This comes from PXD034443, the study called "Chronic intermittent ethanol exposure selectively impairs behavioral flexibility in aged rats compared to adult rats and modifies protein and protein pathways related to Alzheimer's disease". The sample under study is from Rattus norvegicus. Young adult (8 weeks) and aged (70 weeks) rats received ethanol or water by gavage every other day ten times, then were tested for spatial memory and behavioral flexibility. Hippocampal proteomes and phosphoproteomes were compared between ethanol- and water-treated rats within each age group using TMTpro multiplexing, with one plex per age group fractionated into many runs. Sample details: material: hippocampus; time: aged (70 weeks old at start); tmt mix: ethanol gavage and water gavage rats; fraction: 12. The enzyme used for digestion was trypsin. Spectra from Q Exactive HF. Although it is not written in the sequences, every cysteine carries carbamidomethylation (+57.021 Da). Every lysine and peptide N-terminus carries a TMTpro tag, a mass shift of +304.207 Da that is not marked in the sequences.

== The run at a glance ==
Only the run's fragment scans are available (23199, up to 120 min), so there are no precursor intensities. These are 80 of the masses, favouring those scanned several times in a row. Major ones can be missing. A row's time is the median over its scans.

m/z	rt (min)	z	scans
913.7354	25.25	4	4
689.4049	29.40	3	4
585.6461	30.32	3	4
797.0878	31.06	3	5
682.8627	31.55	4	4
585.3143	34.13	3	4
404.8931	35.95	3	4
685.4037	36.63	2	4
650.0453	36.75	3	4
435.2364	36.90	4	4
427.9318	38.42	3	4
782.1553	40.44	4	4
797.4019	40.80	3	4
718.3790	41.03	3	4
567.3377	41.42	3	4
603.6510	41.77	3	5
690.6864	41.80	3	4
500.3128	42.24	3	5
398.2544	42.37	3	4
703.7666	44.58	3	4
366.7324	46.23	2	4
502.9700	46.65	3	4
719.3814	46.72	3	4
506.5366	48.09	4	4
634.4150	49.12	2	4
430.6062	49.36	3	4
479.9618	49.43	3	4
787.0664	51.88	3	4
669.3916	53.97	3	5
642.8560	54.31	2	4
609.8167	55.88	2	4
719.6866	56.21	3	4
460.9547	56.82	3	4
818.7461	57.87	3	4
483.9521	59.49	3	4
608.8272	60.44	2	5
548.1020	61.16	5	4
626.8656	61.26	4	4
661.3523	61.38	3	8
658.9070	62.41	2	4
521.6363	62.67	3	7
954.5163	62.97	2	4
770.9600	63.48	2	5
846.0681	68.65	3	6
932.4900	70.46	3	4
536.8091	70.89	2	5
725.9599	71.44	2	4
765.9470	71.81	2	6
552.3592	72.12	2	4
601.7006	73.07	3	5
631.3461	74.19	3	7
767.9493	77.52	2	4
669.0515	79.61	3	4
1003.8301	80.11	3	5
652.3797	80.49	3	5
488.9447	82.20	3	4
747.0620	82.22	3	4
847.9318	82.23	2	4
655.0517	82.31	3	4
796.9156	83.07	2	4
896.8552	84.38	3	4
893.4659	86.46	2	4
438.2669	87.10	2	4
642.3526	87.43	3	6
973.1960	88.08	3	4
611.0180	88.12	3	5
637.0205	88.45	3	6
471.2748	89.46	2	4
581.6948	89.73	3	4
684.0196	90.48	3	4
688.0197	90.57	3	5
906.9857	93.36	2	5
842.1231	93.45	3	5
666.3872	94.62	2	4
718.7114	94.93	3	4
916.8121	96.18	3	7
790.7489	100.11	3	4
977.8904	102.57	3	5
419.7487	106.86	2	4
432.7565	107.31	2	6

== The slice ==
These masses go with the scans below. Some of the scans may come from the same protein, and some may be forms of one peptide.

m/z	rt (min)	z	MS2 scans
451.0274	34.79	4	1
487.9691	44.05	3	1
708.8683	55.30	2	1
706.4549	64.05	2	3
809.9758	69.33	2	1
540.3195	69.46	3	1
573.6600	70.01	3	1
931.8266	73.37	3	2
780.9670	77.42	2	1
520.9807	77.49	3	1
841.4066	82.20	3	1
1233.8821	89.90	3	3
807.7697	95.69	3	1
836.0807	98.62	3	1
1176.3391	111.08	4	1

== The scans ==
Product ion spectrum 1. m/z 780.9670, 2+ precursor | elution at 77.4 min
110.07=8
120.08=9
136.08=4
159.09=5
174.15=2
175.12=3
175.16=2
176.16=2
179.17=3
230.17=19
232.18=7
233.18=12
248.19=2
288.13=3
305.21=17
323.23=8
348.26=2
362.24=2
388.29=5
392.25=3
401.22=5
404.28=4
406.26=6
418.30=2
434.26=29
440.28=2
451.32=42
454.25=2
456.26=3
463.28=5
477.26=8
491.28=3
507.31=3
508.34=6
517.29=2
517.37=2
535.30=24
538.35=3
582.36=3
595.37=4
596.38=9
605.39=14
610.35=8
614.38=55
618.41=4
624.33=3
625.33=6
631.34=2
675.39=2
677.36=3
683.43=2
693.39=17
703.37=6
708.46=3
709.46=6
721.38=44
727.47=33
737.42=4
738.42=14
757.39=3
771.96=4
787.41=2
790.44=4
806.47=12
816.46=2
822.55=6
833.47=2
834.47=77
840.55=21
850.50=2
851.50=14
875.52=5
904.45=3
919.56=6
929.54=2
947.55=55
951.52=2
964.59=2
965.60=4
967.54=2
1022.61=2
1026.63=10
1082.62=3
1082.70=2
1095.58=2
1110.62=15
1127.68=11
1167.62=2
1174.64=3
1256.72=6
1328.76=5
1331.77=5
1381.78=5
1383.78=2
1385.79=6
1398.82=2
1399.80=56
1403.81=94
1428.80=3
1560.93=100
Call: ETWLIYK
Probability correct: 99%
Alternative assignments: none
Source protein: Small conductance calcium-activated potassium channel protein 2 (Kcnn2, P70604) (or a close relative)
Labelled peaks:
y1	451.32
y2	614.38
y3	727.47
y4	840.55
y5	1026.63
y6	1127.68
b1	434.26
b2	535.30
b3	721.38
b4	834.47
b5	947.55
b6	1110.62
y2-H2O	596.38
y3-H2O	709.46
b2-H2O	517.29
b3-H2O	703.37
b4-H2O	816.46
b5-H2O	929.54
a1	406.26
a2	507.31
a3	693.39
a4	806.47
a5	919.56
a6	1082.62
parent-H2O++	771.96
parent	1560.93
TW internal	288.13
TWL internal	401.22
imm. Y	136.08
imm. W	159.09
tag ion	305.21
Likely also present: GDFIIIGSK/2 at m/z 779.48, with b2 477.26, y2 538.35, y3 595.37, b3 624.33, y4 708.46, b4 737.42, b5 850.50

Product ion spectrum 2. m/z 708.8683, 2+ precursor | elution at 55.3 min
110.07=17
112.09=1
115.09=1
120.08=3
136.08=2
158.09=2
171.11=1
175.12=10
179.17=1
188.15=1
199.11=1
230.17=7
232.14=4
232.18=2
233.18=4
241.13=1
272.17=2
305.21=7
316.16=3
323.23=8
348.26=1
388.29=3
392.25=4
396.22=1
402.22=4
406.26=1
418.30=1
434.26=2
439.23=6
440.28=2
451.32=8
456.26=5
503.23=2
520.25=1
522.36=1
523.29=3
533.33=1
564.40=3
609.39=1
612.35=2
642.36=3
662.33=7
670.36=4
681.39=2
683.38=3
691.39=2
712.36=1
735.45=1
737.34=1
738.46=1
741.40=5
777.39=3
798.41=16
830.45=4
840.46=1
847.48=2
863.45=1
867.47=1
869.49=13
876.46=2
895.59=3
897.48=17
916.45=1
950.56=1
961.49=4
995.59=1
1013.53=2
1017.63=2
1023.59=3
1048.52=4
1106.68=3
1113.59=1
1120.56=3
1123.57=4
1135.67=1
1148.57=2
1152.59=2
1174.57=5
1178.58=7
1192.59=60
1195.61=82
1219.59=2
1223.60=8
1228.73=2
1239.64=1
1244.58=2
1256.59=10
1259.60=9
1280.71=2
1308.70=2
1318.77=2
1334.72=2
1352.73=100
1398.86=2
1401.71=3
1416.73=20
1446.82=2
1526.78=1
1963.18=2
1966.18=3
Call: SMFAGVPTM[+15.9949]R
Probability correct: 90%
Alternative assignments: none
Source protein: Surfeit locus protein 1 (Surf4, A0A8L2UMZ7)
Labelled peaks:
y1	175.12
y4	520.25
b1	392.25
b2	523.29
b3	670.36
b4	741.40
b5	798.41
b6	897.48
y1-NH3	158.09
y4-CH4SO	456.26
y4-NH3	503.23
y6-CH4SO	612.35
y7-CH4SO	683.38
y8-CH4SO	830.45
y9-CH4SO	961.49
a3	642.36
a6	869.49
parent	1416.73
imm. R-NH3	112.09
imm. F	120.08
tag ion	305.21

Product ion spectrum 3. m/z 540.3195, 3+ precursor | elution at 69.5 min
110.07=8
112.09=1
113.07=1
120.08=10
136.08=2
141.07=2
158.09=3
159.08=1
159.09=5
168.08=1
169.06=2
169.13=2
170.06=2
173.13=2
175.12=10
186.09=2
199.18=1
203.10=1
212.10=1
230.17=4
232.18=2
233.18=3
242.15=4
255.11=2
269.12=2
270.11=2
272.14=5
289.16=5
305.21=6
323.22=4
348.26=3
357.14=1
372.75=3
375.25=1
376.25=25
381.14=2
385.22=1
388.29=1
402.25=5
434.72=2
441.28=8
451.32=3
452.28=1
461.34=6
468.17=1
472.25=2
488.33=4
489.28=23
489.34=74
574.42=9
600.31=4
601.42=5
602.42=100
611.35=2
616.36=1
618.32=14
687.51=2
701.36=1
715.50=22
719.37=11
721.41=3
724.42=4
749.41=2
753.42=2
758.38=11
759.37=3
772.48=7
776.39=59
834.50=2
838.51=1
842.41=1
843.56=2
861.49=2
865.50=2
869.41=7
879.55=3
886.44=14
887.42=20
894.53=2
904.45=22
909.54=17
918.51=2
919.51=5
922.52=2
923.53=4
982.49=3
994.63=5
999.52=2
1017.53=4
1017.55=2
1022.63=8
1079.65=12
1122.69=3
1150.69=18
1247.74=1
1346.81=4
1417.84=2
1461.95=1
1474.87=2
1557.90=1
Call: ALLLQGTESLNR
Probability correct: 99%
Alternative assignments: none
Source protein: Vesicle transport through interaction with t-SNAREs homolog 1B (Vti1b, P58200)
Labelled peaks:
y1	175.12
y2	289.16
y3	402.25
y4	489.28
y5	618.32
y6	719.37
y7	776.39
y8	904.45
y9	1017.53
b1	376.25
b2	489.34
b3	602.42
b4	715.50
b5	843.56
y1-NH3	158.09
y2-NH3	272.14
y3-NH3	385.22
y4-NH3	472.25
y5-H2O	600.31
y6-H2O	701.36
y7-H2O	758.38
y7-NH3	759.37
y8-H2O	886.44
y8-NH3	887.42
y9-H2O	999.52
a1	348.26
a2	461.34
a3	574.42
a4	687.51
GT-H2O internal	141.07
GT internal	159.08
QG internal	186.09
LQ internal	242.15
imm. R-NH3	112.09
tag ion	305.21

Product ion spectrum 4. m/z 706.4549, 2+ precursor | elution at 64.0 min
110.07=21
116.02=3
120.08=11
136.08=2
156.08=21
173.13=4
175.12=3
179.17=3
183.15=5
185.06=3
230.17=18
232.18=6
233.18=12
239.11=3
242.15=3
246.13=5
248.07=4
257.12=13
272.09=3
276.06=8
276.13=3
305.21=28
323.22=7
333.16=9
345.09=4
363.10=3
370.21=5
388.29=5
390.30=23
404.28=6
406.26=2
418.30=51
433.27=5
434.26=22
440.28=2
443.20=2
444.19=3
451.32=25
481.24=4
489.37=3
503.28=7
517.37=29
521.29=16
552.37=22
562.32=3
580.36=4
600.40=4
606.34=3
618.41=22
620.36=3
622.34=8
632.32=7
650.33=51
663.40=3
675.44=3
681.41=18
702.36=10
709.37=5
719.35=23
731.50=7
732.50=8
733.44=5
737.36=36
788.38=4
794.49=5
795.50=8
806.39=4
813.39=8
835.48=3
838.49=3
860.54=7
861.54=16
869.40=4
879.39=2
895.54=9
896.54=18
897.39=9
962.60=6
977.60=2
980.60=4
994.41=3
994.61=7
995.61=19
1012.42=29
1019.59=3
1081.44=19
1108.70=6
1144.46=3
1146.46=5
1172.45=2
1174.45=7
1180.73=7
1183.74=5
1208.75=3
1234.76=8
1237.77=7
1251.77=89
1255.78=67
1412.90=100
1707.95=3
Call: IVTLETK
Probability correct: 99%
Alternative assignments: none
Source protein: Small conductance calcium-activated potassium channel protein 2 (Kcnn2, P70604)
Labelled peaks:
y1	451.32
y2	552.37
y3	681.41
y4	794.49
y5	895.54
y6	994.61
b1	418.30
b2	517.37
b3	618.41
b4	731.50
b5	860.54
y3-H2O	663.40
b3-H2O	600.40
a1	390.30
a2	489.37
tag ion	305.21

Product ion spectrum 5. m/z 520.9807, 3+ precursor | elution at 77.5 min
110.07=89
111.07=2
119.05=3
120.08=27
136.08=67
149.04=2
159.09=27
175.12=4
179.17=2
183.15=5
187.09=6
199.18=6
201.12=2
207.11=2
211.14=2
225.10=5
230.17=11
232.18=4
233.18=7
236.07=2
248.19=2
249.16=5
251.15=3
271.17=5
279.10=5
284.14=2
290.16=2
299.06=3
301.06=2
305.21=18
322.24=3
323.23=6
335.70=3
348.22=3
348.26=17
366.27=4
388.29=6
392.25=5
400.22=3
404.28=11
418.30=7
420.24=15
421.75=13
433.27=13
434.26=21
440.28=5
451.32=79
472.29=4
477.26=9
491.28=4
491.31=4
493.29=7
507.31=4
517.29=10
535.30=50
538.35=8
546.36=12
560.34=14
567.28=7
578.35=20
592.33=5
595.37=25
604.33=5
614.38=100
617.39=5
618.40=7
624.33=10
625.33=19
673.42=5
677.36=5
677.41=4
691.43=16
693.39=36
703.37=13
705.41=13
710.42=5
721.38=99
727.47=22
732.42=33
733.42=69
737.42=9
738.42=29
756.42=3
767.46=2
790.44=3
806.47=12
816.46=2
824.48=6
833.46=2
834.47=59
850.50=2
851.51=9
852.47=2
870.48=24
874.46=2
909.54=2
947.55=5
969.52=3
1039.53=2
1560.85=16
Same neutral mass as scan 1, in a different charge state and at about the same time. Shared peaks include scan 1's b1, b2, b3, b4, b5, y1, y2 and y3.
Call: ETWLIYK
Probability correct: 99%
Alternative assignments: none
Source protein: Small conductance calcium-activated potassium channel protein 2 (Kcnn2, P70604) (or a close relative)
Labelled peaks:
y1	451.32
y2	614.38
y3	727.47
b1	434.26
b2	535.30
b3	721.38
b4	834.47
b5	947.55
b2-H2O	517.29
b3-H2O	703.37
b4-H2O	816.46
a2	507.31
a3	693.39
a4	806.47
imm. Y	136.08
imm. W	159.09
tag ion	305.21
Likely also present: GDFIIIGSK/3 at m/z 519.99, with b2 477.26, y2 538.35, y3 595.37, b3 624.33, b4 737.42, b5 850.50

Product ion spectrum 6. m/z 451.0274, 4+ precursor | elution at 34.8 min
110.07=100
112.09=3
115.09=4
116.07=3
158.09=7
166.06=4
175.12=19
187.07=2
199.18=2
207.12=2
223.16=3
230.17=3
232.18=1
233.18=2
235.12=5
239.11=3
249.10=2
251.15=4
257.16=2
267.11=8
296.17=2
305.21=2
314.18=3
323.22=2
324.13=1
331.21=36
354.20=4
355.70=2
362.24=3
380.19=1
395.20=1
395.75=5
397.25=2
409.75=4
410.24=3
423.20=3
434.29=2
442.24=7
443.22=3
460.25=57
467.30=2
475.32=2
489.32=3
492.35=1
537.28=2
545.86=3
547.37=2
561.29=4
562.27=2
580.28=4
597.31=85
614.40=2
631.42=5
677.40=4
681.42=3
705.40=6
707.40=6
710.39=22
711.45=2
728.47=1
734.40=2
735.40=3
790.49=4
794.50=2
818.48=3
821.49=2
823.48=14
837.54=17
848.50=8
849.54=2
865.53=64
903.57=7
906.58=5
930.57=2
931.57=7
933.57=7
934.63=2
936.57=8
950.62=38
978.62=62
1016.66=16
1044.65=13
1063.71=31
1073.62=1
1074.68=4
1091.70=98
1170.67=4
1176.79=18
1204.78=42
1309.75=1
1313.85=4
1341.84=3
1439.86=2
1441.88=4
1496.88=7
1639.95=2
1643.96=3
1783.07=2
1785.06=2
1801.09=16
Call: GLRPHLLIHEGVR
Probability correct: 99%
Alternative assignments: none
Source protein: Phospholysine phosphohistidine inorganic pyrophosphate phosphatase (Lhpp, Q5I0D5)
Labelled peaks:
y1	175.12
y3	331.21
y4	460.25
y5	597.31
y6	710.39
y6++	355.70
y7	823.48
y8	936.57
y9	1073.62
y10	1170.67
y12	1439.86
b1	362.24
b2	475.32
b3	631.42
b4	728.47
b5	865.53
b6	978.62
b7	1091.70
b8	1204.78
b9	1341.84
y1-NH3	158.09
y2-NH3	257.16
y3-NH3	314.18
y4-H2O	442.24
y4-NH3	443.22
y5-NH3	580.28
y11-NH3	1309.75
b3-NH3	614.40
b4-NH3	711.45
b5-NH3	848.50
b7-NH3	1074.68
a5	837.54
a6	950.62
a7	1063.71
a8	1176.79
a9	1313.85
parent	1801.09
EG internal	187.07
PH-CO internal	207.12
HL-CO internal	223.16
PH internal	235.12
HE-CO internal	239.11
HE-H2O internal	249.10
HL internal	251.15
HE internal	267.11
HEG internal	324.13
IHE internal	380.19
HEGV internal	423.20
imm. H	110.07
imm. R-NH3	112.09
tag ion	305.21

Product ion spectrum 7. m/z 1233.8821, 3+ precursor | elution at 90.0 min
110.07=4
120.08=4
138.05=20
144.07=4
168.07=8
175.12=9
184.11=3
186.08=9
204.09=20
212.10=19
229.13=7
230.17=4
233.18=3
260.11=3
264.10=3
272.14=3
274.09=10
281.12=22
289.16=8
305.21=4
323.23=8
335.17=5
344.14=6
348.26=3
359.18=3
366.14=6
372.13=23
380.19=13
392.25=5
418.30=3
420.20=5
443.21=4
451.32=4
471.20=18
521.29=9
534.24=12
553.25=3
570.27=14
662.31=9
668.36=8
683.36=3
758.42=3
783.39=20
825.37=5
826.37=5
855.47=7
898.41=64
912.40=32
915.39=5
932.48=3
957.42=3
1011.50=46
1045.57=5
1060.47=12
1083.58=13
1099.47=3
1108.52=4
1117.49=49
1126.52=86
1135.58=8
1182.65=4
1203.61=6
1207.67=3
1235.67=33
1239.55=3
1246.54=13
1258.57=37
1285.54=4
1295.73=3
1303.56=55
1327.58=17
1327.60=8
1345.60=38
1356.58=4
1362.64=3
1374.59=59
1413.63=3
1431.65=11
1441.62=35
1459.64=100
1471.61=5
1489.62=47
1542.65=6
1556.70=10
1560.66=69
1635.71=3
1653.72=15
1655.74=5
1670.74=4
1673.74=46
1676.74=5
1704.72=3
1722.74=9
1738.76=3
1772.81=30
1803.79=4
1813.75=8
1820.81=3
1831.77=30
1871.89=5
Call: SEFDDIDMSNPNCVVIADAGEGFSYQNMNR
Probability correct: 90%
Alternative assignments: none
Source protein: Phospholysine phosphohistidine inorganic pyrophosphate phosphatase (Lhpp, Q5I0D5)
Labelled peaks:
y1	175.12
y2	289.16
y3	420.20
y4	534.24
y5	662.31
y6	825.37
y7	912.40
b1	392.25
b2	521.29
b3	668.36
b4	783.39
b5	898.41
b6	1011.50
b7	1126.52
y2-NH3	272.14
y9-NH3	1099.47
b7-H2O	1108.52
b8-H2O	1239.55
b10-NH3	1441.62
CVV internal	359.18
PNC internal	372.13
PNCV internal	471.20
PNCVV internal	570.27
PNCVVI internal	683.36
imm. F	120.08
tag ion	305.21
y6 isotope	826.37

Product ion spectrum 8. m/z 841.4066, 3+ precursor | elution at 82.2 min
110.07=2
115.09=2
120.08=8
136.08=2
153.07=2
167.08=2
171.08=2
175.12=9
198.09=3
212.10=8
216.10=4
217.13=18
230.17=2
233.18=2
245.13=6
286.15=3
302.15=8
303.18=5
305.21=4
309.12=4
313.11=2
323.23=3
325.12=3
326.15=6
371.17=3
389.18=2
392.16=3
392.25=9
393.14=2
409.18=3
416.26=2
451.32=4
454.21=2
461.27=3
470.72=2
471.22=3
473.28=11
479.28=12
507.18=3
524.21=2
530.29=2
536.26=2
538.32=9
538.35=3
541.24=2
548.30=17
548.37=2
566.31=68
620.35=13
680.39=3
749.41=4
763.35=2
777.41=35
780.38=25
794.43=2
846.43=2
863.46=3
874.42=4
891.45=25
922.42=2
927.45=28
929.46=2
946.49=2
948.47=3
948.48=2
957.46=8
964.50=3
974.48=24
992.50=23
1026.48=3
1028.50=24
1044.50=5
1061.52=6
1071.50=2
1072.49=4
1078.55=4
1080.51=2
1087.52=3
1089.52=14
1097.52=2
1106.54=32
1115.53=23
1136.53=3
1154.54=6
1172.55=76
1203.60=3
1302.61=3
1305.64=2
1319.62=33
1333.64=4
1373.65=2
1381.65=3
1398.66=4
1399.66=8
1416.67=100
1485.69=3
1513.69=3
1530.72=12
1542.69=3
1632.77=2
Call: SSSPNNTNPFGSTFCFGLQR
Probability correct: 99%
Alternative assignments: none
Source protein: Phagosome assembly factor 1 (Phaf1, O08654)
Labelled peaks:
y1	175.12
y2	303.18
y3	416.26
y4	473.28
y5	620.35
y6	780.38
y7	927.45
y8	1028.50
y9	1115.53
y10	1172.55
y11	1319.62
y12	1416.67
y13	1530.72
b1	392.25
b2	479.28
b3	566.31
b5	777.41
b6	891.45
b7	992.50
b8	1106.54
b9	1203.60
y2-NH3	286.15
y6-NH3	763.35
y9-H2O	1097.52
y10-H2O	1154.54
y12-H2O	1398.66
y12-NH3	1399.66
y13-NH3	1513.69
b2-H2O	461.27
b3-H2O	548.30
b6-NH3	874.42
b7-H2O	974.48
b8-NH3	1089.52
b10-NH3	1333.64
a3	538.32
a5	749.41
a6	863.46
a7	964.50
a8	1078.55
NT-H2O internal	198.09
PN internal	212.10
NT internal	216.10
PF-CO internal	217.13
PF internal	245.13
PFG internal	302.15
PNN internal	326.15
PFGS internal	389.18
PNNTN internal	541.24
imm. F	120.08
tag ion	305.21

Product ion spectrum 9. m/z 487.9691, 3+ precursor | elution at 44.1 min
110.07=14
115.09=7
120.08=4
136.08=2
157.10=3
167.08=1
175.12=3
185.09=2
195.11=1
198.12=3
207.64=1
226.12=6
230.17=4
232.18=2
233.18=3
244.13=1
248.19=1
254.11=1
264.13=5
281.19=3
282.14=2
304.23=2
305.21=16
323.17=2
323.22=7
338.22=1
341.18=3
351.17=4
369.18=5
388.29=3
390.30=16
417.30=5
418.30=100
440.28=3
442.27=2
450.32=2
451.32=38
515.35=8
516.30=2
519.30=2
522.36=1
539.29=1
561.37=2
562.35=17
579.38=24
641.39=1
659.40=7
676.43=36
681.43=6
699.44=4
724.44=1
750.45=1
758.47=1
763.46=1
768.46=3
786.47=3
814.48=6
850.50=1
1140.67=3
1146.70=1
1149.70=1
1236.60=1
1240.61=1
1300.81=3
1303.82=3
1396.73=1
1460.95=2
Call: LPPSSPQK
Probability correct: 99%
Alternative assignments: none
Source protein: SRC kinase signaling inhibitor 1 (Srcin1, Q9QXY2)
Labelled peaks:
y1	451.32
y2	579.38
y3	676.43
y4	763.46
y5	850.50
b1	418.30
b2	515.35
b4	699.44
b5	786.47
y2-H2O	561.37
y2-NH3	562.35
y3-NH3	659.40
b4-H2O	681.43
b5-H2O	768.46
a1	390.30
a5	758.47
PS-CO internal	157.10
PS-H2O internal	167.08
PS internal	185.09
PP internal	195.11
PQ-CO internal	198.12
PQ internal	226.12
PPS-H2O internal	264.13
PPS internal	282.14
PPSS internal	369.18
tag ion	305.21

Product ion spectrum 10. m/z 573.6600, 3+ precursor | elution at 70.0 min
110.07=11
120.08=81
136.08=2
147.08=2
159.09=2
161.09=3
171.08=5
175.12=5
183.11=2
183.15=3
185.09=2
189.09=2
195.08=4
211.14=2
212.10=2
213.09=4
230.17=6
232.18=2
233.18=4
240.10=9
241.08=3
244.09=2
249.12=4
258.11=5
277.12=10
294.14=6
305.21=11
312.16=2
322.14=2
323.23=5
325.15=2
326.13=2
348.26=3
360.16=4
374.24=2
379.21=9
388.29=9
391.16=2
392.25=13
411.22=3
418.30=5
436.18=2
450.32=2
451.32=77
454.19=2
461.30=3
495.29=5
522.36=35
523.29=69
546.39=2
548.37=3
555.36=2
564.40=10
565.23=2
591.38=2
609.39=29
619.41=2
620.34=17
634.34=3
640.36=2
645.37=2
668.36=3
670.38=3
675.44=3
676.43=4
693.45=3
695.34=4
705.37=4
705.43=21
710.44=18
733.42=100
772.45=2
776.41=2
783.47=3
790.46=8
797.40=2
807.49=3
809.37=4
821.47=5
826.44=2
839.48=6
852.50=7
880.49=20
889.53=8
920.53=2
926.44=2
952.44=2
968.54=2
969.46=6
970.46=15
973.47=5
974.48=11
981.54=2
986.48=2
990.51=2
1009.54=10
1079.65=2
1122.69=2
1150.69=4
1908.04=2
Call: SMPLFETSAK
Probability correct: 99%
Alternative assignments: none
Source protein: small monomeric GTPase (Rab33b, A6JV69)
Labelled peaks:
y1	451.32
y2	522.36
y3	609.39
y4	710.44
y5	839.48
b1	392.25
b2	523.29
b3	620.34
b4	733.42
b5	880.49
b6	1009.54
y3-H2O	591.38
y5-H2O	821.47
y6-H2O	968.54
a2	495.29
a4	705.43
a5	852.50
a6	981.54
TS-CO internal	161.09
TS-H2O internal	171.08
PL-CO internal	183.15
TS internal	189.09
PL internal	211.14
FE-CO internal	249.12
FE internal	277.12
imm. F	120.08
tag ion	305.21

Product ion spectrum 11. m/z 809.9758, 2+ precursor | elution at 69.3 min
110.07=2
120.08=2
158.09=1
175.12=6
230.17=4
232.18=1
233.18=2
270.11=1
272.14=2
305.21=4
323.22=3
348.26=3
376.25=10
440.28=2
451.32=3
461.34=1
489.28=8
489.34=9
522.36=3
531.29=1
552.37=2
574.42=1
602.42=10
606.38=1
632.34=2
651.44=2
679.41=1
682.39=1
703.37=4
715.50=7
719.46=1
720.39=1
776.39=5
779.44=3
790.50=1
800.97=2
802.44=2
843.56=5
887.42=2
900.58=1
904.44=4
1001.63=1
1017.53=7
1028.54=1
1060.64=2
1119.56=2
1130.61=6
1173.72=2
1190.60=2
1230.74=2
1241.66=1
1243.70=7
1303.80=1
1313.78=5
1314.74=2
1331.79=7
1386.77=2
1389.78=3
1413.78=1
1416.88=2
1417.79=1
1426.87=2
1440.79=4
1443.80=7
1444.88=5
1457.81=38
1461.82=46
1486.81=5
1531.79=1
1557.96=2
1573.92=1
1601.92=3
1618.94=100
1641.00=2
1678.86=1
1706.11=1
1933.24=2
The same neutral mass as scan 3, in a different charge state and at about the same time. Recurring here: that scan's b3, b4, b5, y1, y4, y7, y8 and y9.
Call: ALLLQGTESLNR
Probability correct: 99%
Alternative assignments: none
Source protein: Vesicle transport through interaction with t-SNAREs homolog 1B (Vti1b, P58200)
Labelled peaks:
y1	175.12
y4	489.28
y7	776.39
y8	904.44
y9	1017.53
y10	1130.61
y11	1243.70
b1	376.25
b2	489.34
b3	602.42
b4	715.50
b5	843.56
b6	900.58
b7	1001.63
y1-NH3	158.09
y2-NH3	272.14
y8-NH3	887.42
a1	348.26
a2	461.34
a3	574.42
parent-H2O++	800.97
parent	1618.94
tag ion	305.21

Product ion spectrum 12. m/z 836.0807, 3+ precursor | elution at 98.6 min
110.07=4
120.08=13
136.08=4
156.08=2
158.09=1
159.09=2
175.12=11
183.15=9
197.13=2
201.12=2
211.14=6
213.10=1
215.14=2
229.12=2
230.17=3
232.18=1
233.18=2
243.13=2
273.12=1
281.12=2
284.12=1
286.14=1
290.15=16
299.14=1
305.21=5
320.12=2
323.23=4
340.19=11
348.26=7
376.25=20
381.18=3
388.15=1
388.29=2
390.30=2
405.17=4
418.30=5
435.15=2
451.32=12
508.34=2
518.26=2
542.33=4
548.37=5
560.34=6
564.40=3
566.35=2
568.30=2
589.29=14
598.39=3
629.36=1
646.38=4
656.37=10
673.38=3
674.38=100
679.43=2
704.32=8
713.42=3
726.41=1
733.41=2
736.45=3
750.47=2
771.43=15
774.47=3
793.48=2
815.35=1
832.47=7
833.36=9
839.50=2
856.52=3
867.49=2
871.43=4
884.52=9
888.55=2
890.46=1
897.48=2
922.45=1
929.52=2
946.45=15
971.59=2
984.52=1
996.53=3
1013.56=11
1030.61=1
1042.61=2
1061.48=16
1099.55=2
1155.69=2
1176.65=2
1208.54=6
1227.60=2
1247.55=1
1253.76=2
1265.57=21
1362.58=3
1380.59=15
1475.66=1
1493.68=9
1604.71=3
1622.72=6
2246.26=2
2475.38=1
Call: APSNPLELDGFDLEDALDDR
Probability correct: 99%
Alternative assignments: none
Source protein: CD99 antigen-like protein 2 (Cd99l2, Q8R1R5)
Labelled peaks:
y1	175.12
y2	290.15
y3	405.17
y4	518.26
y5	589.29
y6	704.32
y7	833.36
y8	946.45
y9	1061.48
y10	1208.54
y11	1265.57
y12	1380.59
y13	1493.68
y14	1622.72
b1	376.25
b3	560.34
b4	674.38
b5	771.43
b6	884.52
b7	1013.56
y1-NH3	158.09
y2-NH3	273.12
y3-NH3	388.15
y7-H2O	815.35
y11-H2O	1247.55
y12-H2O	1362.58
y13-H2O	1475.66
y14-H2O	1604.71
b3-H2O	542.33
b4-H2O	656.37
b6-NH3	867.49
b7-NH3	996.53
a1	348.26
a4	646.38
a6	856.52
PL-CO internal	183.15
LD-CO internal	201.12
PL internal	211.14
LE-CO internal	215.14
LD internal	229.12
LE internal	243.13
PSN-H2O internal	281.12
LDG internal	286.14
PSN internal	299.14
DGF internal	320.12
PLE internal	340.19
DGFD internal	435.15
PLELD internal	568.30
imm. F	120.08
tag ion	305.21

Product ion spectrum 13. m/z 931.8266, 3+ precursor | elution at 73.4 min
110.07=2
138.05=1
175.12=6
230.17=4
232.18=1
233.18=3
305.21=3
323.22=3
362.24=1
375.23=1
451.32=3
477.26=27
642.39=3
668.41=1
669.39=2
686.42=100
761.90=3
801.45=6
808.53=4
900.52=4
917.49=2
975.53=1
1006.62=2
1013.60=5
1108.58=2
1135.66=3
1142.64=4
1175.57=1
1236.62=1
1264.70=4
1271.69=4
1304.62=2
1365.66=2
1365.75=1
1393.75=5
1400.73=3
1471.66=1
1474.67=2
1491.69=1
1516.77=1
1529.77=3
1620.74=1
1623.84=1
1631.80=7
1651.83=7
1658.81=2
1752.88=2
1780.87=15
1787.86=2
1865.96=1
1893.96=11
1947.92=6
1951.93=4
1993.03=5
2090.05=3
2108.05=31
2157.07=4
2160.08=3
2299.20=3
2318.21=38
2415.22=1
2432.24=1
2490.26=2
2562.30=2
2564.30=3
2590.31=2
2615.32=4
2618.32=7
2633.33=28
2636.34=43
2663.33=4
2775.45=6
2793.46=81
Call: GDPKEEEEEELVDPLTTVR
Probability correct: 99%
Alternative assignments: none
Source protein: Cytochrome b-c1 complex subunit 6, mitochondrial (Uqcrh, Q5M9I5)
Labelled peaks:
y1	175.12
y3	375.23
y6	686.42
y7	801.45
y8	900.52
y9	1013.60
y10	1142.64
y11	1271.69
y12	1400.73
y13	1529.77
y14	1658.81
y15	1787.86
y18	2432.24
b1	362.24
b2	477.26
b4	1006.62
b5	1135.66
b6	1264.70
b7	1393.75
b8++	761.90
b9	1651.83
b10	1780.87
b11	1893.96
b12	1993.03
b13	2108.05
y6-H2O	668.41
y6-NH3	669.39
y17-H2O	2299.20
y18-NH3	2415.22
b13-H2O	2090.05
a7	1365.75
a9	1623.84
a10	1752.88
a11	1865.96
parent	2793.46
PKEEE internal	917.49
tag ion	305.21

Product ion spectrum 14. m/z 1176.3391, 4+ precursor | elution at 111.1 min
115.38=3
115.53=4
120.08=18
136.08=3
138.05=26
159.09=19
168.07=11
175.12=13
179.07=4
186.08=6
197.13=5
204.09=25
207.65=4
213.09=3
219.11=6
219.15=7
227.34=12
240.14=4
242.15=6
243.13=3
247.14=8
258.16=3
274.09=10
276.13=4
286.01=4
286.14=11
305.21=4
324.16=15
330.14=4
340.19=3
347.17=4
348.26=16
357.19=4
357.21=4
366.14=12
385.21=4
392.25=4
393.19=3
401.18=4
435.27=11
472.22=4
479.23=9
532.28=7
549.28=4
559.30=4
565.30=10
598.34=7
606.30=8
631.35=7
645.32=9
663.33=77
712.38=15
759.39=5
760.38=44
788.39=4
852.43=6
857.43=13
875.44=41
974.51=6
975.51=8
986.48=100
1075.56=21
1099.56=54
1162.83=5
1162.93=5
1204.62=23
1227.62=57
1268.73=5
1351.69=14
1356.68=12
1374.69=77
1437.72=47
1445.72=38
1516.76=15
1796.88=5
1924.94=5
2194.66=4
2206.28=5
Call: DEGGPPELQFAAWVDAVVFVFSLEDEISFQTVYNYFLR
Probability correct: 99%
Alternative assignments: none
Source protein: Arf-GAP with GTPase, ANK repeat and PH domain-containing protein 3 (Agap3, A0A0G2K2D4)
Labelled peaks:
y1	175.12
y3	435.27
y4	598.34
y5	712.38
y6	875.44
y7	974.51
y8	1075.56
y11	1437.72
b2	549.28
b3	606.30
b4	663.33
b5	760.38
b6	857.43
b7	986.48
b8	1099.56
b9	1227.62
b10	1374.69
b11	1445.72
b12	1516.76
b4-H2O	645.32
b10-H2O	1356.68
a1	392.25
FA internal	219.11
VF-CO internal	219.15
LQ internal	242.15
EL internal	243.13
VF internal	247.14
QF internal	276.13
VDA internal	286.14
PPE internal	324.16
PEL internal	340.19
QFA internal	347.17
AWV internal	357.19
VDAV internal	385.21
WVD internal	401.18
AWVD internal	472.22
PPELQ internal	565.30
imm. F	120.08
imm. Y	136.08
imm. W	159.09
tag ion	305.21

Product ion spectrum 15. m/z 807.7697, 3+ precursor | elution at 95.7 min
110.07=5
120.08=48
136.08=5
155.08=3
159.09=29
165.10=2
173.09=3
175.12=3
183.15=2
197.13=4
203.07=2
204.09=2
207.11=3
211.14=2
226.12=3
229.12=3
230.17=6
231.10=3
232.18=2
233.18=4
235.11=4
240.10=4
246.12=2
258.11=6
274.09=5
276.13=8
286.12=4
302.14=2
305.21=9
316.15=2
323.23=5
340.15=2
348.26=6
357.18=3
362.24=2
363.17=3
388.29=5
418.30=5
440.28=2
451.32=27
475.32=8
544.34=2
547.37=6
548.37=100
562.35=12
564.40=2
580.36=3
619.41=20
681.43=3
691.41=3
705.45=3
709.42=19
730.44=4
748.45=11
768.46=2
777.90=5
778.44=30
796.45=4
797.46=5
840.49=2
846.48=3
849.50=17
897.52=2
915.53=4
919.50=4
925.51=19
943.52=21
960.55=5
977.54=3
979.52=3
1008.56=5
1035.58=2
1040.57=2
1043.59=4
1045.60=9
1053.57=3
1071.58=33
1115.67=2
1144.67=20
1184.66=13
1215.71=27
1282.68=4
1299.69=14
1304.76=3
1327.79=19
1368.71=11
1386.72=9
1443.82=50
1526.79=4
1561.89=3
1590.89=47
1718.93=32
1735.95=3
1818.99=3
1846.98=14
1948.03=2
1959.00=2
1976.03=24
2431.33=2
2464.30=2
Call: GLSFSFQLDSWTEAPK
Probability correct: 99%
Alternative assignments: none
Source protein: Phagosome assembly factor 1 (Phaf1, O08654)
Labelled peaks:
y1	451.32
y2	548.37
y3	619.41
y4	748.45
y5	849.50
y6	1035.58
b1	362.24
b2	475.32
b3	562.35
b4	709.42
b5	796.45
b6	943.52
b7	1071.58
b8	1184.66
b9	1299.69
b10	1386.72
y4-H2O	730.44
b3-H2O	544.34
b4-H2O	691.41
b5-H2O	778.44
b6-H2O	925.51
b7-H2O	1053.57
b10-H2O	1368.71
a4	681.43
a5	768.46
a6	915.53
a7	1043.59
DS internal	203.07
SF-CO internal	207.11
LD internal	229.12
TE internal	231.10
SF internal	235.11
FQ internal	276.13
TEA internal	302.14
LDS internal	316.15
QLD internal	357.18
SFQ internal	363.17
imm. F	120.08
imm. W	159.09
tag ion	305.21

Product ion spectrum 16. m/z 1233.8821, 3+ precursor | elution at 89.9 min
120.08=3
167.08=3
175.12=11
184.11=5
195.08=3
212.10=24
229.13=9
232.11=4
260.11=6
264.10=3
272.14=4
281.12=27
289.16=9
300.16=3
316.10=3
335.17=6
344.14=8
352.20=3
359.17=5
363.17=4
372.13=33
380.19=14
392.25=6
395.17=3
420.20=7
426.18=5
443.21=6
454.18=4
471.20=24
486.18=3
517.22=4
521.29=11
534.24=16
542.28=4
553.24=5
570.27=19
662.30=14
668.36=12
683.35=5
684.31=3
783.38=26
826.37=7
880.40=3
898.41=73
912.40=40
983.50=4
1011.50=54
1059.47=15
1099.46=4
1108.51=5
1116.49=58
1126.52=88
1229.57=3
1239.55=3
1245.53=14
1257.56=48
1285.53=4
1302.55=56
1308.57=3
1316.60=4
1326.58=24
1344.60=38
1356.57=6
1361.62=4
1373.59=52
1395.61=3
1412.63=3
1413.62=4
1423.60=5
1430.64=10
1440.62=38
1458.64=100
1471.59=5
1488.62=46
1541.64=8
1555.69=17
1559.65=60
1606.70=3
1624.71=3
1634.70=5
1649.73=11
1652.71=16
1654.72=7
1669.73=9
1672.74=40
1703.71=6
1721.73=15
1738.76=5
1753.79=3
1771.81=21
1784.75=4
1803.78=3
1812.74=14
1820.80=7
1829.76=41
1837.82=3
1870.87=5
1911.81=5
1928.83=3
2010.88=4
The same precursor as scan 7 and at about the same time. Shared peaks include that scan's b6, b7, y1, y2, y3, y4, y5 and y7.
Call: SEFDDIDMSNPNCVVIADAGEGFSYQNMNR
Probability correct: 99%
Alternative assignments: none
Source protein: Phospholysine phosphohistidine inorganic pyrophosphate phosphatase (Lhpp, Q5I0D5)
Labelled peaks:
y1	175.12
y2	289.16
y3	420.20
y4	534.24
y5	662.30
y7	912.40
y8	1059.47
y9	1116.49
y10	1245.53
y11	1302.55
y12	1373.59
y13	1488.62
y14	1559.65
y15	1672.74
y16	1771.81
y17	1870.87
b1	392.25
b2	521.29
b3	668.36
b4	783.38
b5	898.41
b6	1011.50
b7	1126.52
b8	1257.56
b9	1344.60
b10	1458.64
b11	1555.69
b12	1669.73
b13	1829.76
b14	1928.83
y2-NH3	272.14
y4-NH3	517.22
y9-NH3	1099.46
y11-NH3	1285.53
y12-NH3	1356.57
y13-NH3	1471.59
y14-H2O	1541.64
y16-H2O	1753.79
b5-H2O	880.40
b7-H2O	1108.51
b8-H2O	1239.55
b9-H2O	1326.58
b10-H2O	1440.62
b12-NH3	1652.71
b13-NH3	1812.74
b14-NH3	1911.81
b15-NH3	2010.88
a6	983.50
a8	1229.57
a9	1316.60
a10	1430.64
NP-CO internal	184.11
NP internal	212.10
CV-CO internal	232.11
CV internal	260.11
IAD internal	300.16
CVV internal	359.17
PNC internal	372.13
PNCV internal	471.20
NPNC internal	486.18
PNCVV internal	570.27
PNCVVI internal	683.35
imm. F	120.08

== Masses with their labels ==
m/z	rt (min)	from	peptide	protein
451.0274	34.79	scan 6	GLRPHLLIHEGVR	Lhpp
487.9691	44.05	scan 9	LPPSSPQK	Srcin1
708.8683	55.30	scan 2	SMFAGVPTM[+15.9949]R	Surf4
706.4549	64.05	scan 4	IVTLETK	Kcnn2
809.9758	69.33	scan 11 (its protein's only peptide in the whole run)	ALLLQGTESLNR	Vti1b (rests on one peptide)
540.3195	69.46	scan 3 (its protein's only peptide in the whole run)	ALLLQGTESLNR	Vti1b (rests on one peptide)
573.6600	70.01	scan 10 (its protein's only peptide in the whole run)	SMPLFETSAK	Rab33b (rests on one peptide)
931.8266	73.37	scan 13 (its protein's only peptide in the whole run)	GDPKEEEEEELVDPLTTVR	Uqcrh (rests on one peptide)
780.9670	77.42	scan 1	ETWLIYK	Kcnn2 (or a close relative)
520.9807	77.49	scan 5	ETWLIYK	Kcnn2 (or a close relative)
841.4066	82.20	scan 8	SSSPNNTNPFGSTFCFGLQR	Phaf1
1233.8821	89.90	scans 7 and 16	SEFDDIDMSNPNCVVIADAGEGFSYQNMNR	Lhpp
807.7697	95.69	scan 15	GLSFSFQLDSWTEAPK	Phaf1
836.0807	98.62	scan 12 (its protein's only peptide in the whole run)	APSNPLELDGFDLEDALDDR	Cd99l2 (rests on one peptide)
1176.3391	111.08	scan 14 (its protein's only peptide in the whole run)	DEGGPPELQFAAWVDAVVFVFSLEDEISFQTVYNYFLR	Agap3 (rests on one peptide)

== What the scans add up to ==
- Scans 1, 4 and 5: 2 peptides of Small conductance calcium-activated potassium channel protein 2 (Kcnn2, P70604). These scans cover residues 430-436 and 508-514 of its 580 residues. 1 of the peptides could also come from a close relative.
- Scans 6, 7 and 16: 2 peptides of Phospholysine phosphohistidine inorganic pyrophosphate phosphatase (Lhpp, Q5I0D5). These scans cover residues 95-137 of its 270 residues.
- Scans 8 and 15: 2 peptides of Phagosome assembly factor 1 (Phaf1, O08654). These scans cover residues 133-148 and 371-390 of its 422 residues.